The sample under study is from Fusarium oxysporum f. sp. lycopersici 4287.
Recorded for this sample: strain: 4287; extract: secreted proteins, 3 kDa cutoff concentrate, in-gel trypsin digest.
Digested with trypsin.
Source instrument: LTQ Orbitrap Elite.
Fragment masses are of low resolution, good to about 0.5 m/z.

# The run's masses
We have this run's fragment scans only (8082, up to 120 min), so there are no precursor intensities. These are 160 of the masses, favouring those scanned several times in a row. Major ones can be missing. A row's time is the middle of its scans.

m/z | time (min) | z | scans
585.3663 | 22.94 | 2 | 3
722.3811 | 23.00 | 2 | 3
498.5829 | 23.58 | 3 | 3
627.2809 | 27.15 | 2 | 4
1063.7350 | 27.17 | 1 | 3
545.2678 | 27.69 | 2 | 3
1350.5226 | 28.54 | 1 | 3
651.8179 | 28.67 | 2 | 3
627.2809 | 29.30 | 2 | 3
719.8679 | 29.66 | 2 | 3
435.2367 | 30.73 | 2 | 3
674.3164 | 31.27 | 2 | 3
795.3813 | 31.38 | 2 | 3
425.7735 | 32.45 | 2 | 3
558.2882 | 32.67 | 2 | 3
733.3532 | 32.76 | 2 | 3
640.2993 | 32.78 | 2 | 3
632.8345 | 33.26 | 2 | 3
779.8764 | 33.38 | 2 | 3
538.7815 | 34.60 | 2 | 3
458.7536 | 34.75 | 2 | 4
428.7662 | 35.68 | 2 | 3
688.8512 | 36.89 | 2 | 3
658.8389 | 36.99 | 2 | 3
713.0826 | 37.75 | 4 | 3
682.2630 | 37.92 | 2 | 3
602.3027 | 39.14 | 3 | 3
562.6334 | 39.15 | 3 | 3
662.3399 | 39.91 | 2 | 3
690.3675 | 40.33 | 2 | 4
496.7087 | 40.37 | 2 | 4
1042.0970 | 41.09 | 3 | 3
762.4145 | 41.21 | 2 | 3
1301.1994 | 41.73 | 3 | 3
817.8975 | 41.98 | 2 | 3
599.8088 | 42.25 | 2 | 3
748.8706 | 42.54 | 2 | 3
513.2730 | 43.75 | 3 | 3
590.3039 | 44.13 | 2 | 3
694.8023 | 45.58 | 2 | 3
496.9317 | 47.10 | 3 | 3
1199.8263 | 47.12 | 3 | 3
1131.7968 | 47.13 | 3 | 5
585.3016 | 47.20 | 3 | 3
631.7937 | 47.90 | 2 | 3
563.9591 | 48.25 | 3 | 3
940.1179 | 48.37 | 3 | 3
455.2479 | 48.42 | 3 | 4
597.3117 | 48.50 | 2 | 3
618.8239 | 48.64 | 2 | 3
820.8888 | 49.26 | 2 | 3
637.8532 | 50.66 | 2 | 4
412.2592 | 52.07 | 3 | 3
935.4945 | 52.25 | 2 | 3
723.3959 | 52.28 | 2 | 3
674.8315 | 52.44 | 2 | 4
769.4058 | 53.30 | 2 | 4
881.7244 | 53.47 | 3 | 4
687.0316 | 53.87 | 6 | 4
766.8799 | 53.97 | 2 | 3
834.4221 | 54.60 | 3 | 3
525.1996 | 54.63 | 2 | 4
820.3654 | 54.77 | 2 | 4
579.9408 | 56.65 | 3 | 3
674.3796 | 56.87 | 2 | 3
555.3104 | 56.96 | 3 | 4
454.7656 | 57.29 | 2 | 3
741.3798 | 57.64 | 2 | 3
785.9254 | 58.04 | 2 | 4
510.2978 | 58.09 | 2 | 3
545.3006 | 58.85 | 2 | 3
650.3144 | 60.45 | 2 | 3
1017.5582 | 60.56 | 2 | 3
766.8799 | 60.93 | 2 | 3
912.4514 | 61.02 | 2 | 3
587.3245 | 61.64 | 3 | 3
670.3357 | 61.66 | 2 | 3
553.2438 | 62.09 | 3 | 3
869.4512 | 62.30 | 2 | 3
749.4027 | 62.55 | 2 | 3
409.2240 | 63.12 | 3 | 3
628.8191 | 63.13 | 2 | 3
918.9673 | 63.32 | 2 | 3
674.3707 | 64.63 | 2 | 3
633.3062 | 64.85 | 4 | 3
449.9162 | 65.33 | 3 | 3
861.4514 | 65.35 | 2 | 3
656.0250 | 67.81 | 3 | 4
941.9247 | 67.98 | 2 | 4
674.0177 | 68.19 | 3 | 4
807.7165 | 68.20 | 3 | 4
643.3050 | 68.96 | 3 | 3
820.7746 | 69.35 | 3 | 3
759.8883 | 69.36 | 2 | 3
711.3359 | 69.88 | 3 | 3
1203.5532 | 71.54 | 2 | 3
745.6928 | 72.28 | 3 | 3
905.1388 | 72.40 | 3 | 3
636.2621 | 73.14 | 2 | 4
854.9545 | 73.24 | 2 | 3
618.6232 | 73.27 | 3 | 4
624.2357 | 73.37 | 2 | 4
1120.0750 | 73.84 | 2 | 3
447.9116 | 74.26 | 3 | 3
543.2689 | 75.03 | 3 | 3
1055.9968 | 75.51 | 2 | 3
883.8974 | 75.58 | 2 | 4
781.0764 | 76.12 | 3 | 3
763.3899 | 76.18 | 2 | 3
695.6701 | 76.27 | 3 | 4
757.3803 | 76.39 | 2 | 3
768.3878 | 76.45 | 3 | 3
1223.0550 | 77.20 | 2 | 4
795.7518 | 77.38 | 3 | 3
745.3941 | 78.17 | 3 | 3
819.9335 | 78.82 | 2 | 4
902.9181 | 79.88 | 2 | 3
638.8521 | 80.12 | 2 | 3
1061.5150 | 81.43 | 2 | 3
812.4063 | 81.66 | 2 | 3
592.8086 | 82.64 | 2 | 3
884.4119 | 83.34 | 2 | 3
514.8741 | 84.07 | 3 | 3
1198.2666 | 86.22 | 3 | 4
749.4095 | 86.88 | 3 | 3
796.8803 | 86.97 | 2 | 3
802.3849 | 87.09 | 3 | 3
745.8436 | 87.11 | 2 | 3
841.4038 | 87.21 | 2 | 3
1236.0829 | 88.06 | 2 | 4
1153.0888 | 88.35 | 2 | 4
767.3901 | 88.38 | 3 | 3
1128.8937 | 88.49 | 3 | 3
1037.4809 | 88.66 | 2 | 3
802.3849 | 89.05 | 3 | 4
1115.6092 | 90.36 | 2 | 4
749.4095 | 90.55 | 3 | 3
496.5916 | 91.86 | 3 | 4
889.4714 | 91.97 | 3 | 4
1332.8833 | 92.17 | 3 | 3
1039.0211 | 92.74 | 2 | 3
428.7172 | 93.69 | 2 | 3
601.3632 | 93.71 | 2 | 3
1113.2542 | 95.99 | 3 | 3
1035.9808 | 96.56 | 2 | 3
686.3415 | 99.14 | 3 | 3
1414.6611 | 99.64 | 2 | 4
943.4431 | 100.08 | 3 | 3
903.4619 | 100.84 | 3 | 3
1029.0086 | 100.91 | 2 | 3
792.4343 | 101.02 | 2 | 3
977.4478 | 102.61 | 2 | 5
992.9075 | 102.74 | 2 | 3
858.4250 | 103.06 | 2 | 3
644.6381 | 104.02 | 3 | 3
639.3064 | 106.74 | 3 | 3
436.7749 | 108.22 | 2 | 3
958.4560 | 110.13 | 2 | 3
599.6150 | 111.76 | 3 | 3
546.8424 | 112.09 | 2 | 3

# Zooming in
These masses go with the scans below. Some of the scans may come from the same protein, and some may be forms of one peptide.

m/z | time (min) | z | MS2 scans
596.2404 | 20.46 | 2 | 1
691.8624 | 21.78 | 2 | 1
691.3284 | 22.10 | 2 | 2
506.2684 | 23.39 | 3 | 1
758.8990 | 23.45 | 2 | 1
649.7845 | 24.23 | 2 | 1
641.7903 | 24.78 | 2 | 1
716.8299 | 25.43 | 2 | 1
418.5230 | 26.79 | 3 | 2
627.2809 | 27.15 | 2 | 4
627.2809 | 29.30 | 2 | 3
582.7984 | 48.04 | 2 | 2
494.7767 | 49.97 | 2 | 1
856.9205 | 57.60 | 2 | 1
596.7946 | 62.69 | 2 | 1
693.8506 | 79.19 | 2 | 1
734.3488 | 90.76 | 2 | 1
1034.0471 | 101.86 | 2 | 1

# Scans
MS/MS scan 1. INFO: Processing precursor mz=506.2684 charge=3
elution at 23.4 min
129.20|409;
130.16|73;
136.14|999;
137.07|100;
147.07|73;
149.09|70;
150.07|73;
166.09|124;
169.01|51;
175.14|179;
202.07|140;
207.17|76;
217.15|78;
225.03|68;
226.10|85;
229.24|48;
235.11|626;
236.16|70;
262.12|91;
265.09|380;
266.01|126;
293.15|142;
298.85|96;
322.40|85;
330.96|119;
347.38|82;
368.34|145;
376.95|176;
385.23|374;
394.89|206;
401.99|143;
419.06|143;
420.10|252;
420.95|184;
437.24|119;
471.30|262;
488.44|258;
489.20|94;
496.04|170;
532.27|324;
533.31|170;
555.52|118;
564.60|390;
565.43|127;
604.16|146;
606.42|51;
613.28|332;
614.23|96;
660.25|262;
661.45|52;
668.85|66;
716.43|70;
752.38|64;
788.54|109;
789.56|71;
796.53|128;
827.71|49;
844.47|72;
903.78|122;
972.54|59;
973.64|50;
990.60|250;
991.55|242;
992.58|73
Ions assigned: y1 (175.14), y3 (385.23), y4 (532.27), y6 (788.54), y6++ (394.89), y8 (990.60), y8++ (496.04), y9++ (564.60), y10++ (613.28), b2 (293.15), b2++ (147.07), y8-H2O (972.54), b10-H2O++ (606.42), a2 (265.09), y8+++ or y5++ (330.96), imm Y (136.14), y6 isotope (789.56)
What it could be:
- YEPHSDKKFPLR - 0.99
From: Extracellular serine carboxypeptidase (FOXG_04121, A0A0J9UMX5)

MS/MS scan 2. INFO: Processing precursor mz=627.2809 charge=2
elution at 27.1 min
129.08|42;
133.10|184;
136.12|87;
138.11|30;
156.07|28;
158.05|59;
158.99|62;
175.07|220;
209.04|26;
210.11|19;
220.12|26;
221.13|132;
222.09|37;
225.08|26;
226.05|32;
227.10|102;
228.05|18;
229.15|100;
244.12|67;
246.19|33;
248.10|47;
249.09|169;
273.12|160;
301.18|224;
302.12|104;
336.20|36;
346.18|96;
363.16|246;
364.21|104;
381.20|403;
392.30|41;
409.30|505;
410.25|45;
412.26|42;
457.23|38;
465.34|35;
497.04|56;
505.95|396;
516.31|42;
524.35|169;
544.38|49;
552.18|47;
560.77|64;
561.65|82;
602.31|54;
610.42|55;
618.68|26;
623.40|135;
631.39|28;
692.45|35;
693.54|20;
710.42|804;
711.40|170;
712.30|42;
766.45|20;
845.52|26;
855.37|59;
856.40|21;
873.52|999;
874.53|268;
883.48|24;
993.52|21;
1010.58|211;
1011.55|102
Ions assigned: y1 (175.07), y2 (246.19), y3 (409.30), y4 (524.35), y5 (623.40), y6 (710.42), y7 (873.52), y8 (1010.58), y8++ (505.95), b2 (244.12), b3 (381.20), b4 (544.38), b5 (631.39), b7 (845.52), y2-NH3 (229.15), y3-NH3 (392.30), y6-H2O (692.45), y8-NH3 (993.52), b2-NH3 (227.10), b3-H2O (363.16), a4 (516.31), imm Y (136.12), y3 isotope (410.25), y6-H2O isotope (693.54), y6 isotope (711.40), y7 isotope (874.53), y8 isotope (1011.55)
What it could be:
- DQHYSVDYAR - 0.99
From: WSC domain-containing protein (FOXG_02983, A0A0J9UH29)

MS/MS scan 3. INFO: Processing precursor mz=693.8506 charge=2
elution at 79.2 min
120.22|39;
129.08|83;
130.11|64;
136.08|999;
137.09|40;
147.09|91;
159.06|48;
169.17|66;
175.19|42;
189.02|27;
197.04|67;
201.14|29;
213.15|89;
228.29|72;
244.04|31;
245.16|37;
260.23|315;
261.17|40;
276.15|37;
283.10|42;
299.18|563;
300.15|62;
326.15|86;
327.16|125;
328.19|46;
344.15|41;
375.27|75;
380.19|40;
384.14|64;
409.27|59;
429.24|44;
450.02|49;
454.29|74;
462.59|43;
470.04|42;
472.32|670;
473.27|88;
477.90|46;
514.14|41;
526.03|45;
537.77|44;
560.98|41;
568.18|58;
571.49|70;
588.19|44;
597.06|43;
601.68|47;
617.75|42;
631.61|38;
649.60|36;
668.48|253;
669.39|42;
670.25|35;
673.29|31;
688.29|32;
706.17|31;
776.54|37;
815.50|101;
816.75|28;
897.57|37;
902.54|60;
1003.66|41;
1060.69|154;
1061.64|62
Ions assigned: y1 (147.09), y2 (260.23), y3 (375.27), y4 (472.32), y5 (571.49), y6 (668.48), y7 (815.50), y8 (902.54), y9 (1003.66), y10 (1060.69), b2 (327.16), b3 (384.14), y1-H2O (129.08), y4-H2O (454.29), a2 (299.18), imm F (120.22), y4 isotope (473.27), y6 isotope (669.39), y10 isotope (1061.64)
What it could be:
- YYGTSFPVPDLK - 0.99
From: Extracellular serine carboxypeptidase (FOXG_04121, A0A0J9UMX5)

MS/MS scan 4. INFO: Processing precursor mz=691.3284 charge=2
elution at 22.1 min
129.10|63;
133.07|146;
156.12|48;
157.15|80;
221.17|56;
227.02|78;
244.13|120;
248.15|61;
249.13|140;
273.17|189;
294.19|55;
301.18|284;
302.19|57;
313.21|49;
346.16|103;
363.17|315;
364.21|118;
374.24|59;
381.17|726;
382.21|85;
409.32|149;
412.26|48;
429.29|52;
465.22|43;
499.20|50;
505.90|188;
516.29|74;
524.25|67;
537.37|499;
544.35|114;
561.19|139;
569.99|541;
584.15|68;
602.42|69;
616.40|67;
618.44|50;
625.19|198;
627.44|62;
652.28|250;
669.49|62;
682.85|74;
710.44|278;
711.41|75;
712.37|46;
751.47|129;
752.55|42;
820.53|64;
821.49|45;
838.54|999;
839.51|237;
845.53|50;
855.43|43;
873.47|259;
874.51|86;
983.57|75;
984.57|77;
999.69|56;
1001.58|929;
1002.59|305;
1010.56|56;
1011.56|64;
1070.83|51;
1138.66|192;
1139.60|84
Against scan 2, the neutral mass is about 128.10 Da heavier. Shared peaks include scan 2's b2, b3, b4 and b7. Shifted by that mass: scan 2's y2 to 374.24 (y3 here), y3 to 537.37 (y4 here), y4 to 652.28 (y5 here), y5 to 751.47 (y6 here), y6 to 838.54 (y7 here).
Ions assigned: y3 (374.24), y4 (537.37), y5 (652.28), y6 (751.47), y7 (838.54), y8 (1001.58), y9 (1138.66), y9++ (569.99), b2 (244.13), b3 (381.17), b4 (544.35), b7 (845.53), y1-H2O (129.10), y7-H2O (820.53), y8-H2O (983.57), y8-NH3 (984.57), b2-NH3 (227.02), b3-H2O (363.17), a4 (516.29), b3 isotope (382.21), y6 isotope (752.55), y7 isotope (839.51), y8 isotope (1002.59), y9 isotope (1139.60)
What it could be:
- DQHYSVDYARK - 0.99
From: WSC domain-containing protein (FOXG_02983, A0A0J9UH29)

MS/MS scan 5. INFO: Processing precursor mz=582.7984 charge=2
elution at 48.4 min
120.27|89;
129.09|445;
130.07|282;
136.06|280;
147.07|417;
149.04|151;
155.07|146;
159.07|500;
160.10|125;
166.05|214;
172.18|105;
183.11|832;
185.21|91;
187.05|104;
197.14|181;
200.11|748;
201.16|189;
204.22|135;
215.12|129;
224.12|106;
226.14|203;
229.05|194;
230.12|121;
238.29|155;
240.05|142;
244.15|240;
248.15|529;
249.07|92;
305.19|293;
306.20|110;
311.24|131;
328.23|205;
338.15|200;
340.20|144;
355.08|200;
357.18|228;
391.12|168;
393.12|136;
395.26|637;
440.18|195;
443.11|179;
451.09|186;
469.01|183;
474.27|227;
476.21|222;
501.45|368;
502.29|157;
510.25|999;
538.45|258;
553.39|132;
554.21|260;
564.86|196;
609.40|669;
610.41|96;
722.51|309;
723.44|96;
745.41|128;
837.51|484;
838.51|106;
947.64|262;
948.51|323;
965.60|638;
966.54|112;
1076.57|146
Ions assigned: y1 (147.07), y2 (248.15), y3 (395.26), y4 (510.25), y5 (609.40), y5++ (305.19), y6 (722.51), y7 (837.51), y8 (965.60), b2 (200.11), b3 (328.23), b4 (443.11), y1-H2O (129.09), y8-NH3 (948.51), y9-NH3 (1076.57), b2-NH3 (183.11), b3-NH3 (311.24), a2 (172.18), y5 isotope (610.41), y6 isotope (723.44), y7 isotope (838.51), y8 isotope (966.54)
What it could be:
- AQQDIVDFTK - 0.99
From: Extracellular serine carboxypeptidase (FOXG_04121, A0A0J9UMX5)

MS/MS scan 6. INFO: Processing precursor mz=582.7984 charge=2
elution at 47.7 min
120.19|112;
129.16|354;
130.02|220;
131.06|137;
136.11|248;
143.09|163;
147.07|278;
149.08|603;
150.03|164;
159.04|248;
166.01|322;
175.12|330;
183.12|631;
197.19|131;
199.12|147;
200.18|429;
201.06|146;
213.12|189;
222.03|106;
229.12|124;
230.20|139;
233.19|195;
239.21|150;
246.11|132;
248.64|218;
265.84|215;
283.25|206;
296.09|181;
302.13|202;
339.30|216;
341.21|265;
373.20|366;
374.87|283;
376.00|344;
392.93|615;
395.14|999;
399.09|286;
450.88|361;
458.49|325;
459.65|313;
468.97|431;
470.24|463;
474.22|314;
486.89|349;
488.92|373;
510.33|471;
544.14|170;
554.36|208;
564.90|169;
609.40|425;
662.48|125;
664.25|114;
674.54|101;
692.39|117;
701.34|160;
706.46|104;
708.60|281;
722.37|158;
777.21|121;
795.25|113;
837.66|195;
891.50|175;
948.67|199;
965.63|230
Same precursor as scan 5. Recurring here: that scan's b2, y1, y3, y4, y5, y6 and y8.
Ions assigned: y1 (147.07), y3 (395.14), y4 (510.33), y5 (609.40), y6 (722.37), y8 (965.63), b2 (200.18), y1-H2O (129.16), y2-H2O (230.20), b2-NH3 (183.12), imm F (120.19)
What it could be:
- AQQDIVDFTK - 0.99
From: Extracellular serine carboxypeptidase (FOXG_04121, A0A0J9UMX5)

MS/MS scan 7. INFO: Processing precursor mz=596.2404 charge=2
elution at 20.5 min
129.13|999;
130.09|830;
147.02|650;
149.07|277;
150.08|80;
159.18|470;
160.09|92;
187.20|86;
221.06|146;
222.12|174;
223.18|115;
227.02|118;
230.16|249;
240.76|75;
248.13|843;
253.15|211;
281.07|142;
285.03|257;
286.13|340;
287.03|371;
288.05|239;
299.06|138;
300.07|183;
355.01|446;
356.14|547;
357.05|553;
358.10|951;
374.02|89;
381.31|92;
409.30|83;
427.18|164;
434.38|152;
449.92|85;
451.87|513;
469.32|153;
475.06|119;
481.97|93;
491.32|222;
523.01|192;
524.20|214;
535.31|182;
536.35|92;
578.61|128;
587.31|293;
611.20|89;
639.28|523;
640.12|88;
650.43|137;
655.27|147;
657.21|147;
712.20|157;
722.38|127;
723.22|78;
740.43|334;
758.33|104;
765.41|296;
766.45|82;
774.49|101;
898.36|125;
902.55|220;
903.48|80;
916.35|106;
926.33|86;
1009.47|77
Ions assigned: y1 (147.02), y2 (248.13), y3 (434.38), y4 (535.31), y5 (650.43), y6 (765.41), y7 (902.55), y7++ (451.87), b3 (427.18), b5 (657.21), b6 (758.33), y1-H2O (129.13), y2-H2O (230.16), b4-H2O (524.20), b5-H2O (639.28), b7-H2O (926.33), p-H2O++ (587.31), imm W (159.18), b5-H2O isotope (640.12), y6 isotope (766.45), y7 isotope (903.48)
What it could be:
- EC[Carbamidomethyl]HDDTWTK - 0.99
From: WSC domain-containing protein (FOXG_02983, A0A0J9UH29)

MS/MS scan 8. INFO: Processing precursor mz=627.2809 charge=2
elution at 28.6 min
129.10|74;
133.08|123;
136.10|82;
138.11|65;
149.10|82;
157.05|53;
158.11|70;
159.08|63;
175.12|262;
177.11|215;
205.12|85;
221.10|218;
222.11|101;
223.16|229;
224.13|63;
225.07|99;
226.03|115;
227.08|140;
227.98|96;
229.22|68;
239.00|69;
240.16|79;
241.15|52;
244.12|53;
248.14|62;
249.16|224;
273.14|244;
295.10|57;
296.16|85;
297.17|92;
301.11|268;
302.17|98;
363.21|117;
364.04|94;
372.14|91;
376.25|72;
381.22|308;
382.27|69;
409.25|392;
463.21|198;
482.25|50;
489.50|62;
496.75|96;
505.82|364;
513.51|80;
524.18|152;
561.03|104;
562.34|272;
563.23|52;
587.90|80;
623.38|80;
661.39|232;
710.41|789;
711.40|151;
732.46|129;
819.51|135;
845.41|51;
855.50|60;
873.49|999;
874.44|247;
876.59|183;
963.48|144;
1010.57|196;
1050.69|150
The same precursor as scan 2, but 2 min later. The peaks in common include that scan's y1, y3, y4, y5, y6, y7, y8 and y8++.
Ions assigned: y1 (175.12), y3 (409.25), y4 (524.18), y5 (623.38), y6 (710.41), y7 (873.49), y8 (1010.57), y8++ (505.82), b2 (244.12), b3 (381.22), b7 (845.41), y1-NH3 (158.11), y7-H2O (855.50), b2-NH3 (227.08), b3-H2O (363.21), imm Y (136.10), b3 isotope (382.27), y6 isotope (711.40), y7 isotope (874.44)
What it could be:
- DQHYSVDYAR - 0.99
From: WSC domain-containing protein (FOXG_02983, A0A0J9UH29)

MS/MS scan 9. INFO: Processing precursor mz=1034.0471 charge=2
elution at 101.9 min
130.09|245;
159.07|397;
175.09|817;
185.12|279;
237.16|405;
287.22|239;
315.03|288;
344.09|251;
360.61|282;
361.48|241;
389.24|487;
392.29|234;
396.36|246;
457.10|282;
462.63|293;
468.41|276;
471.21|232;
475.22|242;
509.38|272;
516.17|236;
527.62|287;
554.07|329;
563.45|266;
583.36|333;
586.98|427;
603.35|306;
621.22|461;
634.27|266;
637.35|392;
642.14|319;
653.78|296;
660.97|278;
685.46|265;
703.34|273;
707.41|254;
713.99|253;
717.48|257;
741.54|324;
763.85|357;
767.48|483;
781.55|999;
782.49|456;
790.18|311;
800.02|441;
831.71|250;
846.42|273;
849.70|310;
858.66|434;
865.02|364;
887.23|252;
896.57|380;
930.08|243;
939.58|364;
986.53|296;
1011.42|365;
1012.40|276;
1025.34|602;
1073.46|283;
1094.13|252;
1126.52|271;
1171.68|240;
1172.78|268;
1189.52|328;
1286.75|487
Ions assigned: y1 (175.09), y5 (563.45), y6 (634.27), y7 (781.55), y8 (896.57), y9 (1011.42), y10 (1126.52), y11++ (642.14), b2 (185.12), b4 (389.24), b11 (1171.68), b12 (1286.75), b13++ (717.48), b8-H2O (767.48), p-H2O++ (1025.34), y7 isotope (782.49), y9 isotope (1012.40)
What it could be:
- IAFGLLGLRDDDFASTISR - 0.99
From: Extracellular serine carboxypeptidase (FOXG_04121, A0A0J9UMX5)

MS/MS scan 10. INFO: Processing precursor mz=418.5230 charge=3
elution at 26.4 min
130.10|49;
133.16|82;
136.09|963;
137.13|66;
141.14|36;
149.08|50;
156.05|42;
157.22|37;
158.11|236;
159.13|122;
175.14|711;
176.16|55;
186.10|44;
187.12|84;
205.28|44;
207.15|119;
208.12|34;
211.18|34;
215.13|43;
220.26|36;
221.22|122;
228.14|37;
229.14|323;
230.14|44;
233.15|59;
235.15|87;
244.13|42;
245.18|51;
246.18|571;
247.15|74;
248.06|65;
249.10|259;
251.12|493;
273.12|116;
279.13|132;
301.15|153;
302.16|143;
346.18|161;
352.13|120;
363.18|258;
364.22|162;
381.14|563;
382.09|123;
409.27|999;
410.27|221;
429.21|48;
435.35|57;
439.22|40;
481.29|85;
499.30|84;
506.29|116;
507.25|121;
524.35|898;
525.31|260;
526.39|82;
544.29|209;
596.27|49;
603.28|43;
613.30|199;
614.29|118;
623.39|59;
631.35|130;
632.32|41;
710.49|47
Same neutral mass as scan 2, in a different charge state. Shared peaks include scan 2's b4, b5, y1, y2, y3, y4, y5 and y6.
Ions assigned: y1 (175.14), y2 (246.18), y3 (409.27), y4 (524.35), y5 (623.39), y6 (710.49), b2 (244.13), b3 (381.14), b4 (544.29), b5 (631.35), y1-NH3 (158.11), y2-H2O (228.14), y2-NH3 (229.14), y4-NH3 (507.25), b3-H2O (363.18), b5-H2O (613.30), imm Y (136.09), b3 isotope (382.09), y3 isotope (410.27), y4 isotope (525.31), b5 isotope (632.32)
What it could be:
- DQHYSVDYAR - 0.99
From: WSC domain-containing protein (FOXG_02983, A0A0J9UH29)

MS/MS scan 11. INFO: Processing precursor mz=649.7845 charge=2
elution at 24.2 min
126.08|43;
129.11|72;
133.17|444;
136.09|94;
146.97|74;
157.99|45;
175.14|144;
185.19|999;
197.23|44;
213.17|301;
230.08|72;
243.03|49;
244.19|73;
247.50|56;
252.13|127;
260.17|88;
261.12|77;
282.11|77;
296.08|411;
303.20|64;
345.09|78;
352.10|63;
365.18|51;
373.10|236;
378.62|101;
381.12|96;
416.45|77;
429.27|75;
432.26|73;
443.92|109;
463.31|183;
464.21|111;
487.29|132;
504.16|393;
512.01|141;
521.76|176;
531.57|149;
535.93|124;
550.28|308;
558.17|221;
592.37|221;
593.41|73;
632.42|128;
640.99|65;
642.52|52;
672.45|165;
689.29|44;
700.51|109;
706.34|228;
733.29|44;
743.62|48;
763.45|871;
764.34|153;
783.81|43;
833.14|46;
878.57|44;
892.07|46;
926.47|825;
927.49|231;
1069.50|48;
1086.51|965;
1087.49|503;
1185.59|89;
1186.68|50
Ions assigned: y1 (175.14), y2 (303.20), y3 (463.31), y4 (592.37), y5 (706.34), y6 (763.45), y7 (926.47), y8 (1086.51), y9 (1185.59), b2 (213.17), y8-NH3 (1069.50), a2 (185.19), p-H2O++ (640.99), imm Y (136.09), y6 isotope (764.34), y7 isotope (927.49), y8 isotope (1087.49), y9 isotope (1186.68)
What it could be:
- IVC[Carbamidomethyl]YGNEC[Carbamidomethyl]QR - 0.99
From: WSC domain-containing protein (FOXG_02983, A0A0J9UH29)

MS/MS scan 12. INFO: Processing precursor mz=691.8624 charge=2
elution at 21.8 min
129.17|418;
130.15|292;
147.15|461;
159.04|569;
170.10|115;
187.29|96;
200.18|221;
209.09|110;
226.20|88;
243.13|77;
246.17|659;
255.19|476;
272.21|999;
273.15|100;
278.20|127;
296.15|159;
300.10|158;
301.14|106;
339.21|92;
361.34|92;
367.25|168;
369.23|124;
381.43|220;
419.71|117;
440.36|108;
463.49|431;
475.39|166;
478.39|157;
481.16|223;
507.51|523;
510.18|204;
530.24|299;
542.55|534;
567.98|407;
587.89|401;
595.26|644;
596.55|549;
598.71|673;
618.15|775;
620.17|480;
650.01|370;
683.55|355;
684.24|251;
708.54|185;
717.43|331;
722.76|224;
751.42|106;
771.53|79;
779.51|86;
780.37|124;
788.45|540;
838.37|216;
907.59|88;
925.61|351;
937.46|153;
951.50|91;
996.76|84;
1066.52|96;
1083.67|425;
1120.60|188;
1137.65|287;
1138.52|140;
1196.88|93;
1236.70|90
Ions assigned: y1 (147.15), y2 (246.17), y3 (361.34), y4 (475.39), y6 (717.43), y7 (788.45), y8 (925.61), y8++ (463.49), y9 (996.76), y10 (1083.67), y10++ (542.55), y11 (1196.88), y11++ (598.71), b2 (300.10), b5 (595.26), b7 (780.37), b10 (1137.65), b11 (1236.70), y1-H2O (129.17), y7-NH3 (771.53), y8-H2O (907.59), y10-NH3 (1066.52), b3-H2O (369.23), b4-H2O (440.36), b10-NH3 (1120.60), a2 (272.21), b10 isotope (1138.52)
What it could be:
- WLSAHANKNDVK - 0.99
From: Extracellular serine carboxypeptidase (FOXG_04121, A0A0J9UMX5)

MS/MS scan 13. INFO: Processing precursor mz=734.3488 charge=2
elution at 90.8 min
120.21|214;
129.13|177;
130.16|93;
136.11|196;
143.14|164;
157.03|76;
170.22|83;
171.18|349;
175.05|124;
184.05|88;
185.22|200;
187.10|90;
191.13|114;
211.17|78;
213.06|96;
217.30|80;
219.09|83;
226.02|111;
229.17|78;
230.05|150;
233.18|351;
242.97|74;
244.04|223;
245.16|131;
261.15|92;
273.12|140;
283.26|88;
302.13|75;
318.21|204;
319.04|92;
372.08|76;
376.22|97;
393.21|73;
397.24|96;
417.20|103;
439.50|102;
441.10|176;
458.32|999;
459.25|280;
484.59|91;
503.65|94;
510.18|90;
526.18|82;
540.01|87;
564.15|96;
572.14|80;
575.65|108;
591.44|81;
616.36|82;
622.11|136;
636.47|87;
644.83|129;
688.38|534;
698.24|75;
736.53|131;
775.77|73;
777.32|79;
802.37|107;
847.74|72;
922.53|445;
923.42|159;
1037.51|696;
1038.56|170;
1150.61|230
Ions assigned: y1 (175.05), y3 (458.32), y5 (736.53), y7 (922.53), y8 (1037.51), y9 (1150.61), b2 (171.18), b3 (318.21), y1-H2O (157.03), a2 (143.14), imm F (120.21), imm Y (136.11), y3 isotope (459.25), y7 isotope (923.42), y8 isotope (1038.56)
What it could be:
- VAFIDGEYDPWR - 0.99
From: Extracellular serine carboxypeptidase (FOXG_04121, A0A0J9UMX5)

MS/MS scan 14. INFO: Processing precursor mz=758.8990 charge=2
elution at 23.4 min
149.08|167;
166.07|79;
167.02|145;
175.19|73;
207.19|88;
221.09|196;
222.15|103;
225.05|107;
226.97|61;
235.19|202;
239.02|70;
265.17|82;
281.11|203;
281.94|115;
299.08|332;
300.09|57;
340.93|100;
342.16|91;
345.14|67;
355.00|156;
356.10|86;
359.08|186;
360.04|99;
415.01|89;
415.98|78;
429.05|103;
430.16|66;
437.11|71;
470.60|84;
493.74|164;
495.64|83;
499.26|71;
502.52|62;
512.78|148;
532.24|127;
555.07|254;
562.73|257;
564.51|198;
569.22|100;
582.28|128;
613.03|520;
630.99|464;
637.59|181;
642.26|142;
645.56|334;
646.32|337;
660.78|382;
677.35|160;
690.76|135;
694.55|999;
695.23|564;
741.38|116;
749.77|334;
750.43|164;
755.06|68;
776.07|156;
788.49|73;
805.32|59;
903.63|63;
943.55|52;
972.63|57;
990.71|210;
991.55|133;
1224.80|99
Same neutral mass as scan 1, at another charge and at about the same time. Shared peaks include scan 1's y1, y4, y6, y8, y9++ and y10++.
Ions assigned: y1 (175.19), y4 (532.24), y6 (788.49), y7 (903.63), y8 (990.71), y9++ (564.51), y10 (1224.80), y10++ (613.03), y11++ (677.35), y5-H2O (642.26), y8-H2O (972.63), a2 (265.17), a4 (499.26), p-H2O++ (749.77), y8 isotope (991.55)
What it could be:
- YEPHSDKKFPLR - 0.99
From: Extracellular serine carboxypeptidase (FOXG_04121, A0A0J9UMX5)

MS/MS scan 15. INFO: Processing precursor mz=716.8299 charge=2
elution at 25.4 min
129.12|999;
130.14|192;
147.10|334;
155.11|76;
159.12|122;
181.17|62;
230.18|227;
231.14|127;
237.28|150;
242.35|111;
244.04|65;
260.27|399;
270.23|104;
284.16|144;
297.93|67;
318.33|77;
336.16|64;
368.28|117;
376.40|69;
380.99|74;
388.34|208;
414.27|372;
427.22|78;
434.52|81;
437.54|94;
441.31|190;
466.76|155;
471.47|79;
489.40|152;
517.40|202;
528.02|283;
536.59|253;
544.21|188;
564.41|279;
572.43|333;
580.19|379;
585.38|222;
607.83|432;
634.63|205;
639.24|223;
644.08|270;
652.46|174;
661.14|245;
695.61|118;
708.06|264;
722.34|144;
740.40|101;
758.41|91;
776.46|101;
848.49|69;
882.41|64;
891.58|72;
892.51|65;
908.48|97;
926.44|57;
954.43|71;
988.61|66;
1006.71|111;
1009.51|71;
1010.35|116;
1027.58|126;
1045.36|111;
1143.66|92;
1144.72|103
Relative to scan 7, the neutral mass is about 241.18 Da heavier. Recurring here: scan 7's b3 and y1. Shifted by that mass: that scan's y2 to 489.40 (y4 here), y4 to 776.46 (y6 here), y5 to 891.58 (y7 here), y6 to 1006.71 (y8 here), y7 to 1143.66 (y9 here).
Ions assigned: y1 (147.10), y2 (260.27), y3 (388.34), y4 (489.40), y6 (776.46), y7 (891.58), y8 (1006.71), y9 (1143.66), y9++ (572.43), y10++ (652.46), b3 (427.22), b8 (1045.36), y1-H2O (129.12), y2-H2O (242.35), y4-H2O (471.47), y8-H2O (988.61), b5-H2O (639.24), b6-H2O (740.40), b7-H2O (926.44), b6 or y6-H2O (758.41), p-H2O++ (708.06), imm W (159.12)
What it could be:
- EC[Carbamidomethyl]HDDTWTKLK - 0.99
From: WSC domain-containing protein (FOXG_02983, A0A0J9UH29)

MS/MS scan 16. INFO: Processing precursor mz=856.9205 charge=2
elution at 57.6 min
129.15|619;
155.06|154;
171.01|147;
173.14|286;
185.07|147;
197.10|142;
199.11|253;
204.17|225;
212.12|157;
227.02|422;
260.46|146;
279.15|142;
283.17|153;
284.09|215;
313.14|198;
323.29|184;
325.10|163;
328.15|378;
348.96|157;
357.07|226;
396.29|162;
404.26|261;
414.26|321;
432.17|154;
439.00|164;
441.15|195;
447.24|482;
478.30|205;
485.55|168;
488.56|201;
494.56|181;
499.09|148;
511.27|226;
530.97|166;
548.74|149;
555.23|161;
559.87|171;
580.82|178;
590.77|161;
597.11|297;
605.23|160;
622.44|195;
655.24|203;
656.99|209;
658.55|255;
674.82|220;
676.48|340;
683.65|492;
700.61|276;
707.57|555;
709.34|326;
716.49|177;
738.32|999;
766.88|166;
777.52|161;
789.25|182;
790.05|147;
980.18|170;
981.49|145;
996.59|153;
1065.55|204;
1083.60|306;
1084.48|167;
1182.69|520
Ions assigned: y2 (204.17), y4 (404.26), y6 (622.44), y10 (996.59), y11 (1083.60), y12 (1182.69), b2 (173.14), b5 (432.17), y1-H2O (129.15), y11-H2O (1065.55), b2-H2O (155.06), b3-H2O (212.12), b4-H2O (313.14), b5-H2O (414.26), y11 isotope (1084.48)
What it could be:
- ATGTTVVSDSGDFASIGK - 0.99
From: Transaldolase (FOXG_03074, J9MJK9)

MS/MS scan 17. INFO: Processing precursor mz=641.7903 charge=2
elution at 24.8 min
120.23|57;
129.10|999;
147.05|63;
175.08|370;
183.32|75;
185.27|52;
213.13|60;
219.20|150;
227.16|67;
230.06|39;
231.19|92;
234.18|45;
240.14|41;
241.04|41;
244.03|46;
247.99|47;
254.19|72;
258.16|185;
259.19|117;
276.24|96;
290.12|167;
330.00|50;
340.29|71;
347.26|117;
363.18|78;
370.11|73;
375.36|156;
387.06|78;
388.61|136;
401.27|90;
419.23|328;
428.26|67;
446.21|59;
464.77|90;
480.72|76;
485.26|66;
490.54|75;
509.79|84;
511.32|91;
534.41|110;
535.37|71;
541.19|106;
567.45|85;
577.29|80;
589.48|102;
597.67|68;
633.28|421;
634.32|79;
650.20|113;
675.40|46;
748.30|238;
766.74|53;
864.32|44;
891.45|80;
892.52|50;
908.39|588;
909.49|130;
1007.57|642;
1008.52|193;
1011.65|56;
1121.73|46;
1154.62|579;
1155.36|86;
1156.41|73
Ions assigned: y1 (175.08), y2 (290.12), y3 (419.23), y4 (534.41), y5 (633.28), y6 (748.30), y7 (908.39), y8 (1007.57), y9 (1154.62), b2 (276.24), b3 (375.36), b5 (650.20), b7 (864.32), y3-H2O (401.27), y7-NH3 (891.45), b2-H2O (258.16), a3 (347.26), imm F (120.23), y5 isotope (634.32), y7-NH3 isotope (892.52), y7 isotope (909.49), y8 isotope (1008.52)
What it could be:
- KFVC[Carbamidomethyl]DVDEDR - 0.99
From: WSC domain-containing protein (FOXG_02983, A0A0J9UH29)

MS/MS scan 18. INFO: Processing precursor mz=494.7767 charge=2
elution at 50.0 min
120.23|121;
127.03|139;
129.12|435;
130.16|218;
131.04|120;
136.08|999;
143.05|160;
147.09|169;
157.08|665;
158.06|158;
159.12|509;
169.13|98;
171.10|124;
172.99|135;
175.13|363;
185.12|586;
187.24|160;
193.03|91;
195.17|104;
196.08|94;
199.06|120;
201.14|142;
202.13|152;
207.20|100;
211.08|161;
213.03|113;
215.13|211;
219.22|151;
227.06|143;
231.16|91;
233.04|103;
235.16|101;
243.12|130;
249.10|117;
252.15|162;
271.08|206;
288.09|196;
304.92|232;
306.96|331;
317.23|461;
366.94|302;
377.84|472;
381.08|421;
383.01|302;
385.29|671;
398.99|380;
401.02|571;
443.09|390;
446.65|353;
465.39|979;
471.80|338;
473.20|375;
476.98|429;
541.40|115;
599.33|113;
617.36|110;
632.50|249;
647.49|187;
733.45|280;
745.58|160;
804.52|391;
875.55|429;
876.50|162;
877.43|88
Ions assigned: y1 (147.09), y3 (317.23), y5 (632.50), y6 (733.45), y7 (804.52), y8 (875.55), b2 (185.12), y1-H2O (129.12), a2 (157.08), imm W (159.12), y8 isotope (876.50)
What it could be:
- IAATWEGIK - 0.99
From: Transaldolase (FOXG_03074, J9MJK9)

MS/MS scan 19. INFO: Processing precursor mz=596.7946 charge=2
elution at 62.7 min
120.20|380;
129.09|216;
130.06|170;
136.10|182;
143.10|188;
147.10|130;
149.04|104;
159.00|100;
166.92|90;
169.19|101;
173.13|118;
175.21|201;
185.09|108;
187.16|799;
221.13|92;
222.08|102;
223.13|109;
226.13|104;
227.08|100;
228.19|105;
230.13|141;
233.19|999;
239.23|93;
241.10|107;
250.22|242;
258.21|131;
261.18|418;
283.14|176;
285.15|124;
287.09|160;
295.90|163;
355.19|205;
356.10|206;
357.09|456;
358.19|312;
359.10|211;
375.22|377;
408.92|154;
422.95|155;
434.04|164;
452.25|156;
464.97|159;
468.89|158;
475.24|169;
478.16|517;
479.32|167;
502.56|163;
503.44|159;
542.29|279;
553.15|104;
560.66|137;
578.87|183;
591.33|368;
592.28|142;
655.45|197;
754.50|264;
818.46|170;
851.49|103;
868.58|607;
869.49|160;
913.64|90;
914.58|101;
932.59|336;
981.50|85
Ions assigned: y1 (175.21), y4 (542.29), y5 (655.45), y6 (818.46), y7 (932.59), b2 (261.18), b3 (375.22), a2 (233.19), imm Y (136.10)
What it could be:
- FLNYIGYM[Oxidation]R - 0.80
- something else - 0.20
From: Extracellular serine carboxypeptidase (FOXG_04121, A0A0J9UMX5), if the peptide is right

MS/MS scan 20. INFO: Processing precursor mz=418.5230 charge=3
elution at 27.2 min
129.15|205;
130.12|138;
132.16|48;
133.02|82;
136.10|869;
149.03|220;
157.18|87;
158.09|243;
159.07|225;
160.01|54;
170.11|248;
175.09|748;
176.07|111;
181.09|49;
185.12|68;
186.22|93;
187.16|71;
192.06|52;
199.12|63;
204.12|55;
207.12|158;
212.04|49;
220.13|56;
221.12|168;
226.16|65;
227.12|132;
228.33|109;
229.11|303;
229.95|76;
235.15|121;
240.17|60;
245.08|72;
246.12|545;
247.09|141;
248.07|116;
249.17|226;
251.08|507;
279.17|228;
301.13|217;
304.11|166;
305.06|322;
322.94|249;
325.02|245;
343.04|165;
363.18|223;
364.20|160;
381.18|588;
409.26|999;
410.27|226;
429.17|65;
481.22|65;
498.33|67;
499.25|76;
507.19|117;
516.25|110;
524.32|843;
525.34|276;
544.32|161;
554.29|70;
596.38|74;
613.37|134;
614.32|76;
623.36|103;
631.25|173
The same precursor as scan 10. The peaks in common include that scan's b3, b4, b5, y1, y2, y3, y4 and y5.
Ions assigned: y1 (175.09), y2 (246.12), y3 (409.26), y4 (524.32), y5 (623.36), b3 (381.18), b4 (544.32), b5 (631.25), y1-NH3 (158.09), y2-NH3 (229.11), y4-NH3 (507.19), b2-H2O (226.16), b2-NH3 (227.12), b3-H2O (363.18), a4 (516.25), imm Y (136.10), y3 isotope (410.27), y4 isotope (525.34)
What it could be:
- DQHYSVDYAR - 0.99
From: WSC domain-containing protein (FOXG_02983, A0A0J9UH29)

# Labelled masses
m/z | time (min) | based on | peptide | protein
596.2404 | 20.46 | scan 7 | EC[Carbamidomethyl]HDDTWTK | WSC domain-containing protein (A0A0J9UH29)
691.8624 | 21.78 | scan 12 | WLSAHANKNDVK | Extracellular serine carboxypeptidase (A0A0J9UMX5)
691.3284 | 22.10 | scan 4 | DQHYSVDYARK | WSC domain-containing protein (A0A0J9UH29)
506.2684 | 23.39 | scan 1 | YEPHSDKKFPLR | Extracellular serine carboxypeptidase (A0A0J9UMX5)
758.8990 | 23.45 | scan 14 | YEPHSDKKFPLR | Extracellular serine carboxypeptidase (A0A0J9UMX5)
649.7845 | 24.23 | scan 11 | IVC[Carbamidomethyl]YGNEC[Carbamidomethyl]QR | WSC domain-containing protein (A0A0J9UH29)
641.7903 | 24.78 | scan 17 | KFVC[Carbamidomethyl]DVDEDR | WSC domain-containing protein (A0A0J9UH29)
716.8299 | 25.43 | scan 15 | EC[Carbamidomethyl]HDDTWTKLK | WSC domain-containing protein (A0A0J9UH29)
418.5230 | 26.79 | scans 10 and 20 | DQHYSVDYAR | WSC domain-containing protein (A0A0J9UH29)
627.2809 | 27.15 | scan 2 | DQHYSVDYAR | WSC domain-containing protein (A0A0J9UH29)
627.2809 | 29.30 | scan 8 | DQHYSVDYAR | WSC domain-containing protein (A0A0J9UH29)
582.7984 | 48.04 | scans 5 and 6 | AQQDIVDFTK | Extracellular serine carboxypeptidase (A0A0J9UMX5)
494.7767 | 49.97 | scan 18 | IAATWEGIK | FOXG_03074
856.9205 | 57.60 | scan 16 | ATGTTVVSDSGDFASIGK | FOXG_03074
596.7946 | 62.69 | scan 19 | FLNYIGYM[Oxidation]R (uncertain) | Extracellular serine carboxypeptidase (A0A0J9UMX5), if the peptide is right
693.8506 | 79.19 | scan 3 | YYGTSFPVPDLK | Extracellular serine carboxypeptidase (A0A0J9UMX5)
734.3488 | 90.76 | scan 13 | VAFIDGEYDPWR | Extracellular serine carboxypeptidase (A0A0J9UMX5)
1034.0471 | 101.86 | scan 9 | IAFGLLGLRDDDFASTISR | Extracellular serine carboxypeptidase (A0A0J9UMX5)

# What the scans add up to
- Scans 1, 3, 5, 6, 9, 12, 13 and 14: 6 peptides of Extracellular serine carboxypeptidase (FOXG_04121, A0A0J9UMX5). These scans cover residues 79-90, 144-155, 277-295, 341-352, 472-483 and 535-544 of its 561 residues. Scan 19 may belong here too.
- Scans 2, 4, 7, 8, 10, 11, 15, 17 and 20: 6 peptides of WSC domain-containing protein (FOXG_02983, A0A0J9UH29). These scans cover residues 374-384 and 405-434 of its 577 residues.
- Scans 16 and 18: 2 peptides of Transaldolase (FOXG_03074, J9MJK9). These scans cover residues 10-27 and 134-142 of its 323 residues.